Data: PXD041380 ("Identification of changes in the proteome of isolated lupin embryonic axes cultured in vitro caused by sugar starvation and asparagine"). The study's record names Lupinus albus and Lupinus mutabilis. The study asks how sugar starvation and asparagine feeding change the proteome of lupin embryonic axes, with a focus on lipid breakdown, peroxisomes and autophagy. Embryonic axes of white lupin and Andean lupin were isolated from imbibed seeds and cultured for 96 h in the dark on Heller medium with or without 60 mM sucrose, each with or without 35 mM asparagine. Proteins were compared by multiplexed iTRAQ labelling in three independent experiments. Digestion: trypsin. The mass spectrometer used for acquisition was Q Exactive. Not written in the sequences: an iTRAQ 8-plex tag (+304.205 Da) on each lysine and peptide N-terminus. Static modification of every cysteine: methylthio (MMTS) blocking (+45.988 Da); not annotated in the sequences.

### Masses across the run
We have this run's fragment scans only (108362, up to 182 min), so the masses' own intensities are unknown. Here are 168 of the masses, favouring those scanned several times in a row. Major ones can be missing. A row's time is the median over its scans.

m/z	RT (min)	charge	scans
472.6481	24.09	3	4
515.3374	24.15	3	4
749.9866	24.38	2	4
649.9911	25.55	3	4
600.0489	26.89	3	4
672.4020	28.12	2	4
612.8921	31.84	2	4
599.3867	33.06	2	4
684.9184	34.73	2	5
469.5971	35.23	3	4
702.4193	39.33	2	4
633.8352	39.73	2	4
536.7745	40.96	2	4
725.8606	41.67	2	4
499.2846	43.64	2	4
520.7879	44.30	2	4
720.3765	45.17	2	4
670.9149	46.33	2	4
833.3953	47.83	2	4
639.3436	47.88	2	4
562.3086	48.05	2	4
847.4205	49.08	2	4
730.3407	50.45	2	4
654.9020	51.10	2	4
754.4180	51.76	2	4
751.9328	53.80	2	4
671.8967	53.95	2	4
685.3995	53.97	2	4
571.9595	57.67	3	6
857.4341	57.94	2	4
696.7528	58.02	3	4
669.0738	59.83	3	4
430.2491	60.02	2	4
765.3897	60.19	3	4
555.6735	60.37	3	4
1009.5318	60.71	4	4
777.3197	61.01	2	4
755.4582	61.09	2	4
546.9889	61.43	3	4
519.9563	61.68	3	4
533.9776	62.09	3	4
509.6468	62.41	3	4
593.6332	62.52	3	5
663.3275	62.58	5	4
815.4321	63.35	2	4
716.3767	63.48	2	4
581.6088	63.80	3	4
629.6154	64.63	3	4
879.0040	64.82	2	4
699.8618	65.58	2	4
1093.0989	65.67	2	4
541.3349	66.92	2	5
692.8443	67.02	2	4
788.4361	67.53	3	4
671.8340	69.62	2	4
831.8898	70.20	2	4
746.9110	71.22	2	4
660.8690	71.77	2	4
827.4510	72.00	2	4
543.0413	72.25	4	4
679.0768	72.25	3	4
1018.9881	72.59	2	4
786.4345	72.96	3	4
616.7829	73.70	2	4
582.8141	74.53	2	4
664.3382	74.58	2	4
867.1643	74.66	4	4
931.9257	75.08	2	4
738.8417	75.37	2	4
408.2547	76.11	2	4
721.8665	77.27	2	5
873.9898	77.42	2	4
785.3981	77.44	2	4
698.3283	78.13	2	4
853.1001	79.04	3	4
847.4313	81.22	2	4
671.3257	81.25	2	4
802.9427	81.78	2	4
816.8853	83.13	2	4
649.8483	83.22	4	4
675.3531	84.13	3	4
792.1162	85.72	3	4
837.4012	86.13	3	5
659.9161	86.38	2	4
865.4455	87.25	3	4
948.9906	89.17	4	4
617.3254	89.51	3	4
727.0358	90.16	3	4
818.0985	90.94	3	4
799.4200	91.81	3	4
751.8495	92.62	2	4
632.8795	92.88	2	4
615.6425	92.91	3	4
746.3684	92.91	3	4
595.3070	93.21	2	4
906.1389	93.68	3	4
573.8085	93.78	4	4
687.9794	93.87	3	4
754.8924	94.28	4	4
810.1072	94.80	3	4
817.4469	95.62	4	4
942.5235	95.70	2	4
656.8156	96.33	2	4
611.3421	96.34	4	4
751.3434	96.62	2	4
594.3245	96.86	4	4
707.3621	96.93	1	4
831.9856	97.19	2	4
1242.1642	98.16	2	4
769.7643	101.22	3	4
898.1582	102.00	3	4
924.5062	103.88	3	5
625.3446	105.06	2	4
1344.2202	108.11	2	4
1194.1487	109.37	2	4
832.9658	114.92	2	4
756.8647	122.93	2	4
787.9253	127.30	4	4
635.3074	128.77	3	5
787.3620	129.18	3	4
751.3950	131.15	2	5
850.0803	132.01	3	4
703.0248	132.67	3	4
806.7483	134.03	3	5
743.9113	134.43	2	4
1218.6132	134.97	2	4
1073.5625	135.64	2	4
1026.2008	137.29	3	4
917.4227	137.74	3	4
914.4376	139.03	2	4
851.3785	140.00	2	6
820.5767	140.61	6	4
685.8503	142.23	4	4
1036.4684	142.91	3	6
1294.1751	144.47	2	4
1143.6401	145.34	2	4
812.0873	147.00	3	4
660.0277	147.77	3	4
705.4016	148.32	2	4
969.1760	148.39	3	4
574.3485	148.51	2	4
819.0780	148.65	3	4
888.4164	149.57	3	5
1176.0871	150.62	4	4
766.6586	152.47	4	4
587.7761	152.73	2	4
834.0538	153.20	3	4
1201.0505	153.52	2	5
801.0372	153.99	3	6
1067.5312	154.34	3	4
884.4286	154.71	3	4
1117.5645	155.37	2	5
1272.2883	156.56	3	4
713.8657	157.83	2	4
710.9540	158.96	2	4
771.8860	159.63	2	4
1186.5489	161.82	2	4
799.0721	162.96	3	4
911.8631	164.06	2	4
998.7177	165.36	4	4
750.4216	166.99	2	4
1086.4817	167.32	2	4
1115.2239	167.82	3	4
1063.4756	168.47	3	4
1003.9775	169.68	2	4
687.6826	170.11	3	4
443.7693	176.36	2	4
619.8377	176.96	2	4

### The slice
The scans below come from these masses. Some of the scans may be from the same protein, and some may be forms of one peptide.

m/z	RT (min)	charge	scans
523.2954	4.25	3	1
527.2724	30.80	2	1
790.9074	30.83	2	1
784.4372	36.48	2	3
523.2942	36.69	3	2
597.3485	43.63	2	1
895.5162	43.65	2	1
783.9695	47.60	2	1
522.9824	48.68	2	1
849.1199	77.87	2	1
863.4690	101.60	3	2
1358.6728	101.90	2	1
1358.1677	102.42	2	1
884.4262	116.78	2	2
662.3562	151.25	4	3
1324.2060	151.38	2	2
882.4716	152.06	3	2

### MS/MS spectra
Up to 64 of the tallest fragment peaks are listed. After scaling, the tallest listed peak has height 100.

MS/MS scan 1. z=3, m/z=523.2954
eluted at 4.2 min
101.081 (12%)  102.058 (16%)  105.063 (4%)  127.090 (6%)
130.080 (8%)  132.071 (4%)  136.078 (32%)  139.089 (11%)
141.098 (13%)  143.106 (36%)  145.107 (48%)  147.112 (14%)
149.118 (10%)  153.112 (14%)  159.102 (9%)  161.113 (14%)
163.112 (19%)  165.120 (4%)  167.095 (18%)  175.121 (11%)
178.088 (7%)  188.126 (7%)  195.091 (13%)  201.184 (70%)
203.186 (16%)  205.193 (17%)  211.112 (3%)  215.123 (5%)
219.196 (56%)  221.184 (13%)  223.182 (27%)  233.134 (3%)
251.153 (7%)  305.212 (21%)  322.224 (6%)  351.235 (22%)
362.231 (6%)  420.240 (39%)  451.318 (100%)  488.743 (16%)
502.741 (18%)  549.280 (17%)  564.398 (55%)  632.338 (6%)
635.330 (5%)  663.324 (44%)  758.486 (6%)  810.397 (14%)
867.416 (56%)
Identified fragments: 305.212 cleaved tag, 351.235 y3++, 420.240 b1+, 451.318 y1+, 502.741 b6++, 549.280 b2+, 564.398 y2+, 635.330 a3+, 663.324 b3+, 758.486 y4+, 810.397 b4+, 867.416 b5+
ID: DENFGHLK
Certainty: very strong, 99%
Runners-up: n/a
Protein: Lipoxygenase (LLUT_LOCUS33502, A0AAV1YF49, Lupinus luteus)

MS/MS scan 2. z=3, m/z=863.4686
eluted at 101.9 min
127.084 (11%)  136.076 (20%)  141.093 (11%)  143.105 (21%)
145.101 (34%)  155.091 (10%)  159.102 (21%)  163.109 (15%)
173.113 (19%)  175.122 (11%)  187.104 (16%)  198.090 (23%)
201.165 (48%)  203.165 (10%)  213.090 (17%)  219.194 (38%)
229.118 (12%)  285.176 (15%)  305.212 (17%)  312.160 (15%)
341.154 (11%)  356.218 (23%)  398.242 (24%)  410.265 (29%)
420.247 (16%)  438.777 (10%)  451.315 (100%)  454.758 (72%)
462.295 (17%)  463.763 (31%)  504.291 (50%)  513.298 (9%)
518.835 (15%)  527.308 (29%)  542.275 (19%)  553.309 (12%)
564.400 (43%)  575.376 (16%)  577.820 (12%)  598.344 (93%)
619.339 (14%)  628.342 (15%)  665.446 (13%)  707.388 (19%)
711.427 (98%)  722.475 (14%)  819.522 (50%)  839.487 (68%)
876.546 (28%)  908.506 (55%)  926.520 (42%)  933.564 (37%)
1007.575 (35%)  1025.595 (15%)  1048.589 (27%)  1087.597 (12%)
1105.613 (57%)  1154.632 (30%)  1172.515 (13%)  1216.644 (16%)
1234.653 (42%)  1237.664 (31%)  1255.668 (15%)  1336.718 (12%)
Identified fragments: no assignments
ID: not identified

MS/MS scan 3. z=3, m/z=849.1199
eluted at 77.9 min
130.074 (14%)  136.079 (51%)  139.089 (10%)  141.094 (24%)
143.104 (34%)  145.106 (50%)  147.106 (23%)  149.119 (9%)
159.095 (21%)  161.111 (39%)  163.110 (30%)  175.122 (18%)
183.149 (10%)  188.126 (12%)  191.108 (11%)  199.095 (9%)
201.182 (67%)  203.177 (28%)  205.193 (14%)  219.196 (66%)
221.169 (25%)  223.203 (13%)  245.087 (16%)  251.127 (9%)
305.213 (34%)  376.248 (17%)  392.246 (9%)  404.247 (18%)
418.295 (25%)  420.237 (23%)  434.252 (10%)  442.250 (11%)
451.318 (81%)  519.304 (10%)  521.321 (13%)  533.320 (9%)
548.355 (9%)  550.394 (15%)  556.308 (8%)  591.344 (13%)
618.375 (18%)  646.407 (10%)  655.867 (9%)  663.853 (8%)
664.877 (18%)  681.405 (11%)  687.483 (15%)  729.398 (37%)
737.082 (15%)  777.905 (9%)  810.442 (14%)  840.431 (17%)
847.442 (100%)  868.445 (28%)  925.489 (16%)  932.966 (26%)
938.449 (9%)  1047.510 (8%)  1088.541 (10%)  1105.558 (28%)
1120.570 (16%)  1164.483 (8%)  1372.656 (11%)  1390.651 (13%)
Identified fragments: 305.213 cleaved tag, 451.318 y1+, 521.321 b6++, 655.867 b9-H2O++, 664.877 b9++, 687.483 b3+, 729.398 b10++, 868.445 b12++, 925.489 y5+, 932.966 b13++
ID: RLLPEQGTEEYDEMVK
Certainty: very strong, 98%
Runners-up: n/a
Protein: Lipoxygenase (LLUT_LOCUS33502, A0AAV1YF49, Lupinus luteus)

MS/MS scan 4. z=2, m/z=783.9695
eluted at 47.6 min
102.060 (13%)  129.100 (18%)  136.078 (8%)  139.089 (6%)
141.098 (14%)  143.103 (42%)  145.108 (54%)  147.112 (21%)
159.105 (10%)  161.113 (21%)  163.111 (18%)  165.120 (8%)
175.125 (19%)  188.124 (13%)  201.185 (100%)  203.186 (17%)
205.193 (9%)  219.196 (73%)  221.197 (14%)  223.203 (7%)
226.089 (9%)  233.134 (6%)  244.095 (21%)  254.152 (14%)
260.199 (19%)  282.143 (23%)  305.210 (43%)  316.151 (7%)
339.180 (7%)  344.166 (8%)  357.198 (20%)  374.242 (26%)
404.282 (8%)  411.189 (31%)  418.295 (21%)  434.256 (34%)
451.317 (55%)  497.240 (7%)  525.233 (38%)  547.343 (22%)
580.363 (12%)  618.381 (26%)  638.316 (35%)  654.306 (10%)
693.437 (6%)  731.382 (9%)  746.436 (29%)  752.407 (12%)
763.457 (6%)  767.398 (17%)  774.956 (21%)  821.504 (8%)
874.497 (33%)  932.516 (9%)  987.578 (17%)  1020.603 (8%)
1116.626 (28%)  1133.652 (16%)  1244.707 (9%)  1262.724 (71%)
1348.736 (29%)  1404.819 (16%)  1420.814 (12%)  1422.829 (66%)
Identified fragments: 434.256 b1+, 451.317 y1+, 547.343 b2+, 580.363 y2+, 618.381 b3+, 693.437 y3+, 746.436 b4+, 774.956 precursor-H2O++, 821.504 y4+, 874.497 b5+, 987.578 b6+, 1020.603 y6+, 1116.626 b7+
ID: ELAQQIEK
Certainty: very strong, 99%
Runners-up: n/a
Protein: RNA helicase (Lalb_Chr24g0399751, A0A6A5LHI2, Lupinus albus)

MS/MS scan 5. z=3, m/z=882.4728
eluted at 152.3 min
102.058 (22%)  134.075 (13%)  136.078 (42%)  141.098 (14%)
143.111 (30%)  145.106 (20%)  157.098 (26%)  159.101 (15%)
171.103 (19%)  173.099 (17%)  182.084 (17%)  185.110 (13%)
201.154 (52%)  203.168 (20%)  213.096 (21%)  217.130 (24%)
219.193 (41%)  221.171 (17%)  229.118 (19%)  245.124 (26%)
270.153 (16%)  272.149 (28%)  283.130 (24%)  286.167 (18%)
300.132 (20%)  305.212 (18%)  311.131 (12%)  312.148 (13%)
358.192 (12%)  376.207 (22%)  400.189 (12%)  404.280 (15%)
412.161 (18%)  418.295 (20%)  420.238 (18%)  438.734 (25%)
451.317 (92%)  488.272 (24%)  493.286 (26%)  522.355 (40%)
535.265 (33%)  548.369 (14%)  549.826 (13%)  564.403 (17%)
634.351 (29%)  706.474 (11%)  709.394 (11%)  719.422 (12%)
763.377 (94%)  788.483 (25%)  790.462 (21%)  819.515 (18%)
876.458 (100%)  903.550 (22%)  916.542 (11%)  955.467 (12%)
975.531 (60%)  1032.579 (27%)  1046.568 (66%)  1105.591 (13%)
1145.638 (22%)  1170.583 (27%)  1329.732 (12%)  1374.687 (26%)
Identified fragments: 305.212 cleaved tag, 418.295 b1+, 451.317 y1+, 522.355 y2+, 706.474 y4+, 719.422 b4+, 790.462 b5+, 876.458 precursor-NH3+++, 903.550 b6+, 1032.579 b7+
ID: ITAEALELDGCTLEEALAK with an M+1 precursor
Certainty: strong, 90%
Runners-up: n/a
Protein: Lipoxygenase (LLUT_LOCUS33502, A0AAV1YF49, Lupinus luteus)

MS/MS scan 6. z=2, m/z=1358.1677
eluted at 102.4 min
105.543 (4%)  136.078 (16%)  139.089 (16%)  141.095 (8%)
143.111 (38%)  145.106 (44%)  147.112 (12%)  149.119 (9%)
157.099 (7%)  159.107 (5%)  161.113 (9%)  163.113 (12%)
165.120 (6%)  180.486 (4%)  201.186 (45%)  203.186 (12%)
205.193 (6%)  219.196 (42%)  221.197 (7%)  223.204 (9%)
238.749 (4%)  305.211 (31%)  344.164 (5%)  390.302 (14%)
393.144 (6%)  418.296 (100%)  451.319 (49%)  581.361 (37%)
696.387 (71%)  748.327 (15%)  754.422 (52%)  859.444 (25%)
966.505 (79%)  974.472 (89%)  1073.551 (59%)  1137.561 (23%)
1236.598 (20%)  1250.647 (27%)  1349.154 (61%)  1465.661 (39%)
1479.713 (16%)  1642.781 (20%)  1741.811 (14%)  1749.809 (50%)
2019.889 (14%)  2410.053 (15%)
Identified fragments: 136.078 imm(Y), 305.211 cleaved tag, 390.302 a1+, 418.296 b1+, 451.319 y1+, 581.361 b2+, 696.387 b3+, 754.422 y4+, 859.444 b4+, 966.505 y6+, 974.472 b5+, 1073.551 b6+, 1137.561 y8+, 1236.598 b7+, 1250.647 y9+, 1349.154 precursor-H2O++, 1465.661 b9+, 1479.713 y11+, 1642.781 y12+, 1749.809 b12+
ID: IYDYDVYNDLGNPDSSEK
Certainty: very strong, 99%
Runners-up: n/a
Protein: Lipoxygenase (LLUT_LOCUS33502, A0AAV1YF49, Lupinus luteus)

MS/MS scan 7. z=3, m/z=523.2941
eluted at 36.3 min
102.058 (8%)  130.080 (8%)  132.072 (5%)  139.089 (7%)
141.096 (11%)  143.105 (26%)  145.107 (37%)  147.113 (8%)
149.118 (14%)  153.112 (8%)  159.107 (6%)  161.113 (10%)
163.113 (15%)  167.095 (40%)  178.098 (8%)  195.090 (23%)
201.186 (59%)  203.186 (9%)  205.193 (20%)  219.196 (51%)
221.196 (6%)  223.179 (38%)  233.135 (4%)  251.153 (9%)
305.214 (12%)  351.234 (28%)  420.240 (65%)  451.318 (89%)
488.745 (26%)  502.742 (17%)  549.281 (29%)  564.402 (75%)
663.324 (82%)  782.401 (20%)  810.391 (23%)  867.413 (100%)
Same precursor as scan 1, but 32 min later. Recurring here: scan 1's b2+, b3+, b4+, b5+, b6++, y1+, y2+ and y3++.
Identified fragments: 305.214 cleaved tag, 351.234 y3++, 420.240 b1+, 451.318 y1+, 502.742 b6++, 549.281 b2+, 564.402 y2+, 663.324 b3+, 782.401 a4+, 810.391 b4+, 867.413 b5+
ID: DENFGHLK
Certainty: very strong, 99%
Runners-up: n/a
Protein: Lipoxygenase (LLUT_LOCUS33502, A0AAV1YF49, Lupinus luteus)

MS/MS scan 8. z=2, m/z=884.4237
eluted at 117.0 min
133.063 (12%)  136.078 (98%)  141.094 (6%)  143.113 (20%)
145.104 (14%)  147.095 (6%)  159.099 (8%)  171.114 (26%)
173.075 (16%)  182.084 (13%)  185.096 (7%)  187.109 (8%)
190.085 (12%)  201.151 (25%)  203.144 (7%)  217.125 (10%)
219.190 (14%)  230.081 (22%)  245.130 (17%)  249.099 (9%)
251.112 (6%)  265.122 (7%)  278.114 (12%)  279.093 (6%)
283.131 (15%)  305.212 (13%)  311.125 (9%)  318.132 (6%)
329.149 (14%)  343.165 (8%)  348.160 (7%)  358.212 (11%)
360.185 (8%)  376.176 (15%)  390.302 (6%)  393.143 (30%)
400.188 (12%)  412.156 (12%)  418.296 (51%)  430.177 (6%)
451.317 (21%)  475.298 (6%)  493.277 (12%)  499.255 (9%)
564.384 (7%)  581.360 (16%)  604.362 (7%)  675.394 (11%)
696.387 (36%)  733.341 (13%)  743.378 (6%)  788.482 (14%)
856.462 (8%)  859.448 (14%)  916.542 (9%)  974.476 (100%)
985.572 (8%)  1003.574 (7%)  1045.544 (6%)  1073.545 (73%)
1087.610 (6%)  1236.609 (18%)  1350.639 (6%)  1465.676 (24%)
Against scan 6, this peptide measures about 947.49 Da lighter. Shared peaks include scan 6's b1+, b2+, b3+, b4+, b5+, b6+, b7+ and b9+.
Identified fragments: 133.063 y1+, 171.114 internal LG, 190.085 y2+, 278.114 internal YN, 305.212 cleaved tag, 390.302 a1+, 393.143 internal YND, 418.296 b1+, 581.360 b2+, 696.387 b3+, 859.448 b4+, 974.476 b5+, 1045.544 a6+, 1073.545 b6+, 1236.609 b7+, 1465.676 b9+
ID: IYDYDVYNDLGN
Certainty: very strong, 98%
Runners-up: n/a
Protein: Lipoxygenase (LLUT_LOCUS33502, A0AAV1YF49, Lupinus luteus)

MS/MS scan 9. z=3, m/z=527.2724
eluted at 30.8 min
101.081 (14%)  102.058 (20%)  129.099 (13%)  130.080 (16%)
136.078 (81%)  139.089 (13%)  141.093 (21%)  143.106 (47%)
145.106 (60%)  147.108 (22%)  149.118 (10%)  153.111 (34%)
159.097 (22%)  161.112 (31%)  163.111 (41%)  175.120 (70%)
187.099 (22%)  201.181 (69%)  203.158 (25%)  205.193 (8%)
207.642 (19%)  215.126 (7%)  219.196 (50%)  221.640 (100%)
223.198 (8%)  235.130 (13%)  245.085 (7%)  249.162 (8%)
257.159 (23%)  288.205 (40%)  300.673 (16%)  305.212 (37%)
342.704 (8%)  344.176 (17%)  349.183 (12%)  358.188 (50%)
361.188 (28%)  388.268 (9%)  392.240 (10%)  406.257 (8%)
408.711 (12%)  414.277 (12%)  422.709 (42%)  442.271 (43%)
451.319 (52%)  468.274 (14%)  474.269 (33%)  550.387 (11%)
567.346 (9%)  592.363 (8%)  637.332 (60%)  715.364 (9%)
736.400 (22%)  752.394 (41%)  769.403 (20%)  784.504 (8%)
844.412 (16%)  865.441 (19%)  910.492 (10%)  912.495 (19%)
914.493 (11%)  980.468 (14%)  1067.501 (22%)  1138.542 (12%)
Identified fragments: 136.078 imm(Y), 175.120 y1+, 221.640 b1++, 257.159 b2++, 300.673 b3++, 305.212 cleaved tag, 349.183 b4-H2O++, 358.188 b4++, 361.188 y3+, 414.277 a1+, 422.709 b5++, 442.271 b1+, 474.269 y4+, 637.332 y5+, 715.364 b4+, 736.400 y6+, 844.412 b5+, 865.441 y7+, 980.468 y8+, 1067.501 y9+, 1138.542 y10+
ID: HASDEVYLGER
Certainty: very strong, 99%
Runners-up: n/a
Protein: Lipoxygenase (LLUT_LOCUS33502, A0AAV1YF49, Lupinus luteus)

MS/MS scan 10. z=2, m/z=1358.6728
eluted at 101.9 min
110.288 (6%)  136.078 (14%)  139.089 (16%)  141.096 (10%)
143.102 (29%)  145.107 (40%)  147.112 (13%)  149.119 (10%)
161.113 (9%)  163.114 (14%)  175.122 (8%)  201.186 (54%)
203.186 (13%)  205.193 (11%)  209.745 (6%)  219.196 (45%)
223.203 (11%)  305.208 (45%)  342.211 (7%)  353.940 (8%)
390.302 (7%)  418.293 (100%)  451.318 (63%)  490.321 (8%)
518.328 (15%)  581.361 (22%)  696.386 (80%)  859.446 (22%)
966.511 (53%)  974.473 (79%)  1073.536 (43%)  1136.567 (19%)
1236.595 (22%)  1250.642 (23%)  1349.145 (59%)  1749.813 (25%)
Identified fragments: 136.078 imm(Y), 305.208 cleaved tag, 390.302 a1+, 418.293 b1+, 451.318 y1+, 581.361 b2+, 696.386 b3+, 859.446 b4+, 966.511 y6+, 974.473 b5+, 1073.536 b6+, 1236.595 b7+, 1250.642 y9+, 1349.145 precursor-H2O++, 1749.813 b12+
ID: IYDYDVYNDLGNPDSSEK with an M+1 precursor
Certainty: very strong, 99%
Runners-up: n/a
Protein: Lipoxygenase (LLUT_LOCUS33502, A0AAV1YF49, Lupinus luteus)

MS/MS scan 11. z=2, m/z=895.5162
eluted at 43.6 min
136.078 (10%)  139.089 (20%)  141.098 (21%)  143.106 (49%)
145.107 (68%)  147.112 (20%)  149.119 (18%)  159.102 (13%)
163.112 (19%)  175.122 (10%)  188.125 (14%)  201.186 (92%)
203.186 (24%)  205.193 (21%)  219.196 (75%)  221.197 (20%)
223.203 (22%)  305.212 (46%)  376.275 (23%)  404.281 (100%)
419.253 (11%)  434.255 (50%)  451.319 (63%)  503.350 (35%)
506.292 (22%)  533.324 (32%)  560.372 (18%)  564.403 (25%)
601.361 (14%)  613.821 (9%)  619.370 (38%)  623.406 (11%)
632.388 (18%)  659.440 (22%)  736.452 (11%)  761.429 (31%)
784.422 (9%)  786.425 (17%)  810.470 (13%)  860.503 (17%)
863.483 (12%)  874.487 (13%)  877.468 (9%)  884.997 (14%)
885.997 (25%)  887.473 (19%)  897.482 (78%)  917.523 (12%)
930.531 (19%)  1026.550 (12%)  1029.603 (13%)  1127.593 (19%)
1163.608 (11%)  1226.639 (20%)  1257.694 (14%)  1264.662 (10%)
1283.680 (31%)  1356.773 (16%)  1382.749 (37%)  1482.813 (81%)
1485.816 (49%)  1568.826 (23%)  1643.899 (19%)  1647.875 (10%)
Identified fragments: 305.212 cleaved tag, 434.255 b1+, 451.319 y1+, 506.292 y7-H2O++, 533.324 b2+, 564.403 y2+, 613.821 b9++, 632.388 b3+, 736.452 y4+, 761.429 b4+, 860.503 b5+, 917.523 b6+, 930.531 y6+, 1029.603 y7+, 1226.639 b9+, 1257.694 y9+, 1356.773 y10+
ID: EVVEVGHGDLK
Certainty: very strong, 99%
Runners-up: n/a
Protein: Lipoxygenase (LLUT_LOCUS33502, A0AAV1YF49, Lupinus luteus)

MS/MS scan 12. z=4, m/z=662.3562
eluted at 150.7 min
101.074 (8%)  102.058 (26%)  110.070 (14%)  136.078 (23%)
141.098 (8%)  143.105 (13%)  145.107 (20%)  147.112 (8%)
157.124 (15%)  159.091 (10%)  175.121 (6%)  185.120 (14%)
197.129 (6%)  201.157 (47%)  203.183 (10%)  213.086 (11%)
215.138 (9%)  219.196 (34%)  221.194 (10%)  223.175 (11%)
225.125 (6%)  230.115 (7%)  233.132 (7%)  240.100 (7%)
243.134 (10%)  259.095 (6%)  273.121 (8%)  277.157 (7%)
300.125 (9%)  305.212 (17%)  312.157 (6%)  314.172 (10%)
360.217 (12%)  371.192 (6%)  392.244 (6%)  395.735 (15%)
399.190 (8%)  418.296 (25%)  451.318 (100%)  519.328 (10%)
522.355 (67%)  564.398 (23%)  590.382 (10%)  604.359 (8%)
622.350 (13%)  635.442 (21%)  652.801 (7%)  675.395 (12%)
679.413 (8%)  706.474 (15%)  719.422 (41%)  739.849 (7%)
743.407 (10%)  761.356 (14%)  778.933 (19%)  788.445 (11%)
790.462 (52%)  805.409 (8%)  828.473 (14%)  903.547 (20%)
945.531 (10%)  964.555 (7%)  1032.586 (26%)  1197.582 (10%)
Identified fragments: 305.212 cleaved tag, 314.172 internal EAL, 418.296 b1+, 451.318 y1+, 522.355 y2+, 590.382 b3+, 635.442 y3+, 706.474 y4+, 719.422 b4+, 790.462 b5+, 903.547 b6+, 964.555 y6+, 1032.586 b7+
ID: ITAEALELDGCTLEEALAK with an M+2 precursor
Certainty: very strong, 99%
Runners-up: n/a
Protein: Lipoxygenase (LLUT_LOCUS33502, A0AAV1YF49, Lupinus luteus)

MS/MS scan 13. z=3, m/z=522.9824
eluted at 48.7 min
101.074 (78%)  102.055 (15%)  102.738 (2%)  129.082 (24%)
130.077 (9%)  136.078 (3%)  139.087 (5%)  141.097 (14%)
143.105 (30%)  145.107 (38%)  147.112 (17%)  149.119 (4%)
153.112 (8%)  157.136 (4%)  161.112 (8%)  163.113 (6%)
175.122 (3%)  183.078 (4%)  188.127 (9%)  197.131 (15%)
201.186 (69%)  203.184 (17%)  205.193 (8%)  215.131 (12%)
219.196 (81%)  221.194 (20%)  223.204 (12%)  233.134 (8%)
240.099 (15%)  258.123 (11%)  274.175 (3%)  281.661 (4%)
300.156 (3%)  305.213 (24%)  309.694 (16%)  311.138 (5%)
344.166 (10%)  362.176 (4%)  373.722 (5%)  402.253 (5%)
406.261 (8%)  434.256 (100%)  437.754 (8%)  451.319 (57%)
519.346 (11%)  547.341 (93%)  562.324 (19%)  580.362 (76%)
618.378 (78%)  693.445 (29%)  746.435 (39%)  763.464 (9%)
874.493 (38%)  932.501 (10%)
Same neutral mass as scan 4, at another charge. Recurring here: that scan's b1+, b2+, b3+, b4+, b5+, y1+, y2+ and y3+.
Identified fragments: 102.055 imm(E), 305.213 cleaved tag, 402.253 y4-H2O++, 406.261 a1+, 434.256 b1+, 451.319 y1+, 519.346 a2+, 547.341 b2+, 580.362 y2+, 618.378 b3+, 693.445 y3+, 746.435 b4+, 874.493 b5+
ID: ELAQQIEK
Certainty: very strong, 99%
Runners-up: n/a
Protein: RNA helicase (Lalb_Chr24g0399751, A0A6A5LHI2, Lupinus albus)

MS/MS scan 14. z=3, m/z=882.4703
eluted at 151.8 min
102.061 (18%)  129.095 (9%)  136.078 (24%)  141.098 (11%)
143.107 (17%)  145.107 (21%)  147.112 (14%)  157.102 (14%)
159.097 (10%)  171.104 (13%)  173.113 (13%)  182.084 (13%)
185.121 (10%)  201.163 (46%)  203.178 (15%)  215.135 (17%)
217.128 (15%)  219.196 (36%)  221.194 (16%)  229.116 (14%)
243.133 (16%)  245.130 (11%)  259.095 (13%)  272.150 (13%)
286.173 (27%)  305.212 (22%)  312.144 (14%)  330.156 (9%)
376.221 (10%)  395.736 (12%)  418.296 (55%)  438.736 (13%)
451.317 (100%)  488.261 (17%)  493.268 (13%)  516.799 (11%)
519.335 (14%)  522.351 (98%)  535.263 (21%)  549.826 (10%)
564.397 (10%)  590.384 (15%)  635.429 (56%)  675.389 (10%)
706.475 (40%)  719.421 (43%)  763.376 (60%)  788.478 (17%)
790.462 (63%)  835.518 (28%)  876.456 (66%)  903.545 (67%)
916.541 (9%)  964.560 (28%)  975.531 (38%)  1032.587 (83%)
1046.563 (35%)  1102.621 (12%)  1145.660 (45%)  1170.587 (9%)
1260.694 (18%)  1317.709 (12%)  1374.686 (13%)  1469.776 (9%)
Identified fragments: 229.116 internal LD, 243.133 internal LE, 305.212 cleaved tag, 418.296 b1+, 451.317 y1+, 519.335 b2+, 522.351 y2+, 590.384 b3+, 635.429 y3+, 706.475 y4+, 719.421 b4+, 790.462 b5+, 835.518 y5+, 876.456 precursor-NH3+++, 903.545 b6+, 964.560 y6+, 1032.587 b7+, 1145.660 b8+, 1260.694 b9+, 1317.709 b10+
ID: ITAEALELDGCTLEEALAK with an M+1 precursor
Certainty: very strong, 99%
Runners-up: n/a
Protein: Lipoxygenase (LLUT_LOCUS33502, A0AAV1YF49, Lupinus luteus)

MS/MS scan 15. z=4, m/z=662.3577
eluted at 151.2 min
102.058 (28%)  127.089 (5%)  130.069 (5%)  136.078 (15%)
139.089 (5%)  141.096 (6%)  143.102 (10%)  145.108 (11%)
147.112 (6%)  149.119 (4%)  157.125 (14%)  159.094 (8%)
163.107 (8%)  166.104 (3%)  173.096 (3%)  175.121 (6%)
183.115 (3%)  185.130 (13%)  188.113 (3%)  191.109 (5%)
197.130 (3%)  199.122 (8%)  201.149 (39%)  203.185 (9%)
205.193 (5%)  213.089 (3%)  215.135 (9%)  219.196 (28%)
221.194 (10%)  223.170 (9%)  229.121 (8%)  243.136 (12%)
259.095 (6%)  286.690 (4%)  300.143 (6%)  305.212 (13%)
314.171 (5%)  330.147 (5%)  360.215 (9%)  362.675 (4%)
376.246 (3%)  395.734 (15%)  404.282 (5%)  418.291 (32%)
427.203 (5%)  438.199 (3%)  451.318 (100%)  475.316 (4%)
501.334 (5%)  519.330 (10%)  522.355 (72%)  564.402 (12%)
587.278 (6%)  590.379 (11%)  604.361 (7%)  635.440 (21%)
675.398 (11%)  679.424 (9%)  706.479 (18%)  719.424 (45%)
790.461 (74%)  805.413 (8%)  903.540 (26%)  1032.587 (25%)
Identified fragments: 185.130 internal AL, 305.212 cleaved tag, 314.171 internal EAL, 451.318 y1+, 501.334 b2-H2O+, 522.355 y2+, 590.379 b3+, 635.440 y3+, 706.479 y4+, 719.424 b4+, 790.461 b5+, 903.540 b6+, 1032.587 b7+
ID: ITAEALELDGCTLEEALAK with an M+2 precursor
Certainty: very strong, 99%
Runners-up: n/a
Protein: Lipoxygenase (LLUT_LOCUS33502, A0AAV1YF49, Lupinus luteus)

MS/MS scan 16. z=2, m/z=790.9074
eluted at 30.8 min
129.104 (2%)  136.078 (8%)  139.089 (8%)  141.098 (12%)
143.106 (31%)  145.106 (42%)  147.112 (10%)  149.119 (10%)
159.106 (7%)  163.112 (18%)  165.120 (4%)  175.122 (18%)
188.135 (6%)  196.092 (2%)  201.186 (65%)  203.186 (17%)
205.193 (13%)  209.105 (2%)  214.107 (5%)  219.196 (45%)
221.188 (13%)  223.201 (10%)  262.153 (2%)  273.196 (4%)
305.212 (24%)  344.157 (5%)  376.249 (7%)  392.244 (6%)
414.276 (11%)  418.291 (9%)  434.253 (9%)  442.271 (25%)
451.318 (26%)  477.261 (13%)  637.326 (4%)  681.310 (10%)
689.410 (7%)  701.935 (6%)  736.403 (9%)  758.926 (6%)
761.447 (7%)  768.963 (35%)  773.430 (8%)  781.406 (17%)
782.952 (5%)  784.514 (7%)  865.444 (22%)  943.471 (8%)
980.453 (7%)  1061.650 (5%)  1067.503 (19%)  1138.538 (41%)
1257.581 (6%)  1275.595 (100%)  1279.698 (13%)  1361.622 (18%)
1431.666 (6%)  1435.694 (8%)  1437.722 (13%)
Identified fragments: 136.078 imm(Y), 175.122 y1+, 305.212 cleaved tag, 344.157 y3-NH3+, 414.276 a1+, 442.271 b1+, 637.326 y5+, 736.403 y6+, 781.406 precursor-H2O++, 865.444 y7+, 943.471 b6+, 980.453 y8+, 1067.503 y9+, 1138.538 y10+
ID: HASDEVYLGER with an M+1 precursor
Certainty: very strong, 99%
Runners-up: n/a
Protein: Lipoxygenase (LLUT_LOCUS33502, A0AAV1YF49, Lupinus luteus)

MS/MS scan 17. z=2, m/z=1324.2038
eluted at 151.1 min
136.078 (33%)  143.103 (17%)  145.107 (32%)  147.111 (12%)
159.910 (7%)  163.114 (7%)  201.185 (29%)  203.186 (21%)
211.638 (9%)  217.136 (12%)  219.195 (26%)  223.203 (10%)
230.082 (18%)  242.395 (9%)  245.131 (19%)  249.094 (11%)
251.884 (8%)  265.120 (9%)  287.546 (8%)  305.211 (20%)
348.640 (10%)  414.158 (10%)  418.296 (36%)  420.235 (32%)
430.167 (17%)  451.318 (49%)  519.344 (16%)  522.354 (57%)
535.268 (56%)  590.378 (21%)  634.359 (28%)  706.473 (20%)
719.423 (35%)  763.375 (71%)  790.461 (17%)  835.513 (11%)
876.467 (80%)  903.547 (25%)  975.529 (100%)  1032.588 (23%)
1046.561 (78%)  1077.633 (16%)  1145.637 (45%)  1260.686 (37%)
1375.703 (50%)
Identified fragments: 305.211 cleaved tag, 418.296 b1+, 451.318 y1+, 519.344 b2+, 522.354 y2+, 590.378 b3+, 706.473 y4+, 719.423 b4+, 790.461 b5+, 835.513 y5+, 903.547 b6+, 1032.588 b7+, 1077.633 y7+, 1260.686 b9+
ID: ITAEALELDGCTLEEALAK with an M+3 precursor
Certainty: very strong, 99%
Runners-up: n/a
Protein: Lipoxygenase (LLUT_LOCUS33502, A0AAV1YF49, Lupinus luteus)

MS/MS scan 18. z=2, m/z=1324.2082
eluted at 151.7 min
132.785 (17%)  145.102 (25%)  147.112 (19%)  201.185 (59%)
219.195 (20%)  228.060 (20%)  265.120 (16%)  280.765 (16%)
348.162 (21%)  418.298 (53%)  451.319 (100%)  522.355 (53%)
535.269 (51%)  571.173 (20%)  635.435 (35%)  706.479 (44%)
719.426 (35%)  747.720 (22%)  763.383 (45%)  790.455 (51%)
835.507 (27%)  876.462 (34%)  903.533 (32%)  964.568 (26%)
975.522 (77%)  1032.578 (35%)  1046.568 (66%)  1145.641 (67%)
Identified fragments: 418.298 b1+, 451.319 y1+, 522.355 y2+, 635.435 y3+, 706.479 y4+, 719.426 b4+, 790.455 b5+, 835.507 y5+, 903.533 b6+, 964.568 y6+, 1032.578 b7+
ID: ITAEALELDGCTLEEALAK with an M+3 precursor
Certainty: very strong, 99%
Runners-up: n/a
Protein: Lipoxygenase (LLUT_LOCUS33502, A0AAV1YF49, Lupinus luteus)

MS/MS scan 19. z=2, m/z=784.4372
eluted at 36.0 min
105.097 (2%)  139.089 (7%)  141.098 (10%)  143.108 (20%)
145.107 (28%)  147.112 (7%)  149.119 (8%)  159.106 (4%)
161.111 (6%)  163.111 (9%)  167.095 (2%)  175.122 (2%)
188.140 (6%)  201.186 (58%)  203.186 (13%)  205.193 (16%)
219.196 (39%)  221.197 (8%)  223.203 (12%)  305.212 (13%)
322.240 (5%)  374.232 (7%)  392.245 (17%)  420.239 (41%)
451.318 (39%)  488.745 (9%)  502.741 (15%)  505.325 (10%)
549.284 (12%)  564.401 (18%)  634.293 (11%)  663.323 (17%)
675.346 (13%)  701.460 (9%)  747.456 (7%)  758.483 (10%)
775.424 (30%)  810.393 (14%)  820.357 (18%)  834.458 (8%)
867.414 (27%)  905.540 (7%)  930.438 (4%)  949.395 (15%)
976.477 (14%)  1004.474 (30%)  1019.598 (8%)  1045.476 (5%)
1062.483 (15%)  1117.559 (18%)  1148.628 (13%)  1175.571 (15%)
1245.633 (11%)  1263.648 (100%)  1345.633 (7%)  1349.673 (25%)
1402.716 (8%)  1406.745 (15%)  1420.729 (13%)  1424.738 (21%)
The same neutral mass as scan 7, in a different charge state and at about the same time. The peaks in common include that scan's b1+, b2+, b3+, b4+, b5+, b6++, y1+ and y2+.
Identified fragments: 305.212 cleaved tag, 392.245 a1+, 420.239 b1+, 451.318 y1+, 502.741 b6++, 549.284 b2+, 564.401 y2+, 663.323 b3+, 701.460 y3+, 758.483 y4+, 810.393 b4+, 867.414 b5+, 976.477 a6+, 1004.474 b6+, 1019.598 y6+, 1117.559 b7+, 1148.628 y7+
ID: DENFGHLK
Certainty: very strong, 99%
Runners-up: n/a
Protein: Lipoxygenase (LLUT_LOCUS33502, A0AAV1YF49, Lupinus luteus)

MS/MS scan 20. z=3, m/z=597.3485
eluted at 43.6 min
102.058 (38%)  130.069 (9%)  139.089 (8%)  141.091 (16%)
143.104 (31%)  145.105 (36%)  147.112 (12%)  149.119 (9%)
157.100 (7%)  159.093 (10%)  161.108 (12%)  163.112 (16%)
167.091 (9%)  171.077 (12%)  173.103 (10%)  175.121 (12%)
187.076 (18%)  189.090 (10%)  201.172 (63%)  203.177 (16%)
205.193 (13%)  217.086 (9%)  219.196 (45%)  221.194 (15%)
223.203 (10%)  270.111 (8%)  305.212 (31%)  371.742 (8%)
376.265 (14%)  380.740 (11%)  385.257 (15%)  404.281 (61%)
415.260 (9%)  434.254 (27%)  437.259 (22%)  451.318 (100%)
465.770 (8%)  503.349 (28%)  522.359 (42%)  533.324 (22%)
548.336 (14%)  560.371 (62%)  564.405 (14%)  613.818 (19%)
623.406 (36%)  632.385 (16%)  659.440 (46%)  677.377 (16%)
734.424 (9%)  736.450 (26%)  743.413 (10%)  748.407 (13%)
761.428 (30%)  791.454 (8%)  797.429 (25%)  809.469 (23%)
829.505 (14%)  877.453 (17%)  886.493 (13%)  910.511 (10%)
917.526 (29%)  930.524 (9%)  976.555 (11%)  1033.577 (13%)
Same neutral mass as scan 11, in a different charge state and at about the same time. Recurring here: scan 11's b3+, b4+, b6+, b9++, y1+, y2+, y4+ and y6+.
Identified fragments: 305.212 cleaved tag, 434.254 b1+, 437.259 y5++, 451.318 y1+, 465.770 y6++, 533.324 b2+, 564.405 y2+, 613.818 b9++, 632.385 b3+, 736.450 y4+, 743.413 b4-H2O+, 761.428 b4+, 917.526 b6+, 930.524 y6+
ID: EVVEVGHGDLK
Certainty: very strong, 99%
Runners-up: n/a
Protein: Lipoxygenase (LLUT_LOCUS33502, A0AAV1YF49, Lupinus luteus)

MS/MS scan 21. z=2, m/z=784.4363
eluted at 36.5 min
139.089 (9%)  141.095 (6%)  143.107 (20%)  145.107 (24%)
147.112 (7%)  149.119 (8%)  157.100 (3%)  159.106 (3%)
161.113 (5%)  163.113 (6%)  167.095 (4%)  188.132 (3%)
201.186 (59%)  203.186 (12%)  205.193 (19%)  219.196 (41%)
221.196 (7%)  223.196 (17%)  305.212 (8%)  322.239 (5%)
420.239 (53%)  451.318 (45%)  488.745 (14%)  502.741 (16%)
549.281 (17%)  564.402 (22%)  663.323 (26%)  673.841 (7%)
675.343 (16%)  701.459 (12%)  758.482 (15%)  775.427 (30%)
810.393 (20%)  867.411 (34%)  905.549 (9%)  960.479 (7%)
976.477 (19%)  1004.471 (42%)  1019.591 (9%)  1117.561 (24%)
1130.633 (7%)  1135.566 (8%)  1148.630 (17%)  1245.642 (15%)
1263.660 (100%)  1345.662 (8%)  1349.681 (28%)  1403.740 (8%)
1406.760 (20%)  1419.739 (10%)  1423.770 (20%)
Same precursor as scan 19. Shared peaks include scan 19's b6++, b7+, y1+, y2+, y3+, y4+, y6+ and y7+.
Identified fragments: 305.212 cleaved tag, 420.239 b1+, 451.318 y1+, 502.741 b6++, 549.281 b2+, 564.402 y2+, 663.323 b3+, 701.459 y3+, 758.482 y4+, 775.427 precursor-H2O++, 810.393 b4+, 867.411 b5+, 905.549 y5+, 976.477 a6+, 1004.471 b6+, 1019.591 y6+, 1117.561 b7+, 1130.633 y7-H2O+, 1148.630 y7+
ID: DENFGHLK
Certainty: very strong, 99%
Runners-up: n/a
Protein: Lipoxygenase (LLUT_LOCUS33502, A0AAV1YF49, Lupinus luteus)

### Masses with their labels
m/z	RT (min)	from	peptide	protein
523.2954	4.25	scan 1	DENFGHLK	Lipoxygenase (A0AAV1YF49)
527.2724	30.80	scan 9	HASDEVYLGER	Lipoxygenase (A0AAV1YF49)
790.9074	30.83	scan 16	HASDEVYLGER with an M+1 precursor	Lipoxygenase (A0AAV1YF49)
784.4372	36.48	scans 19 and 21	DENFGHLK	Lipoxygenase (A0AAV1YF49)
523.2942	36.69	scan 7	DENFGHLK	Lipoxygenase (A0AAV1YF49)
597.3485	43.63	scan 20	EVVEVGHGDLK	Lipoxygenase (A0AAV1YF49)
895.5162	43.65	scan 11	EVVEVGHGDLK	Lipoxygenase (A0AAV1YF49)
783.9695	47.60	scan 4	ELAQQIEK	RNA helicase (A0A6A5LHI2)
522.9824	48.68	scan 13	ELAQQIEK	RNA helicase (A0A6A5LHI2)
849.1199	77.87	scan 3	RLLPEQGTEEYDEMVK	Lipoxygenase (A0AAV1YF49)
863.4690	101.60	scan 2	not assigned	-
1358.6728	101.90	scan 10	IYDYDVYNDLGNPDSSEK with an M+1 precursor	Lipoxygenase (A0AAV1YF49)
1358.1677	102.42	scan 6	IYDYDVYNDLGNPDSSEK	Lipoxygenase (A0AAV1YF49)
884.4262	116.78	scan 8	IYDYDVYNDLGN	Lipoxygenase (A0AAV1YF49)
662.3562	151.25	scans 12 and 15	ITAEALELDGCTLEEALAK with an M+2 precursor	Lipoxygenase (A0AAV1YF49)
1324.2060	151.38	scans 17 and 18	ITAEALELDGCTLEEALAK with an M+3 precursor	Lipoxygenase (A0AAV1YF49)
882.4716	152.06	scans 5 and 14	ITAEALELDGCTLEEALAK with an M+1 precursor	Lipoxygenase (A0AAV1YF49)

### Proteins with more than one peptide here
- Scans 1, 3, 5, 6, 7, 8, 9, 10, 11, 12, 14, 15, 16, 17, 18, 19, 20 and 21: 7 peptides of Lipoxygenase (LLUT_LOCUS33502, A0AAV1YF49, Lupinus luteus). These scans cover residues 210-227, 244-251, 384-402, 596-606, 658-673 and 702-712 of its 783 residues.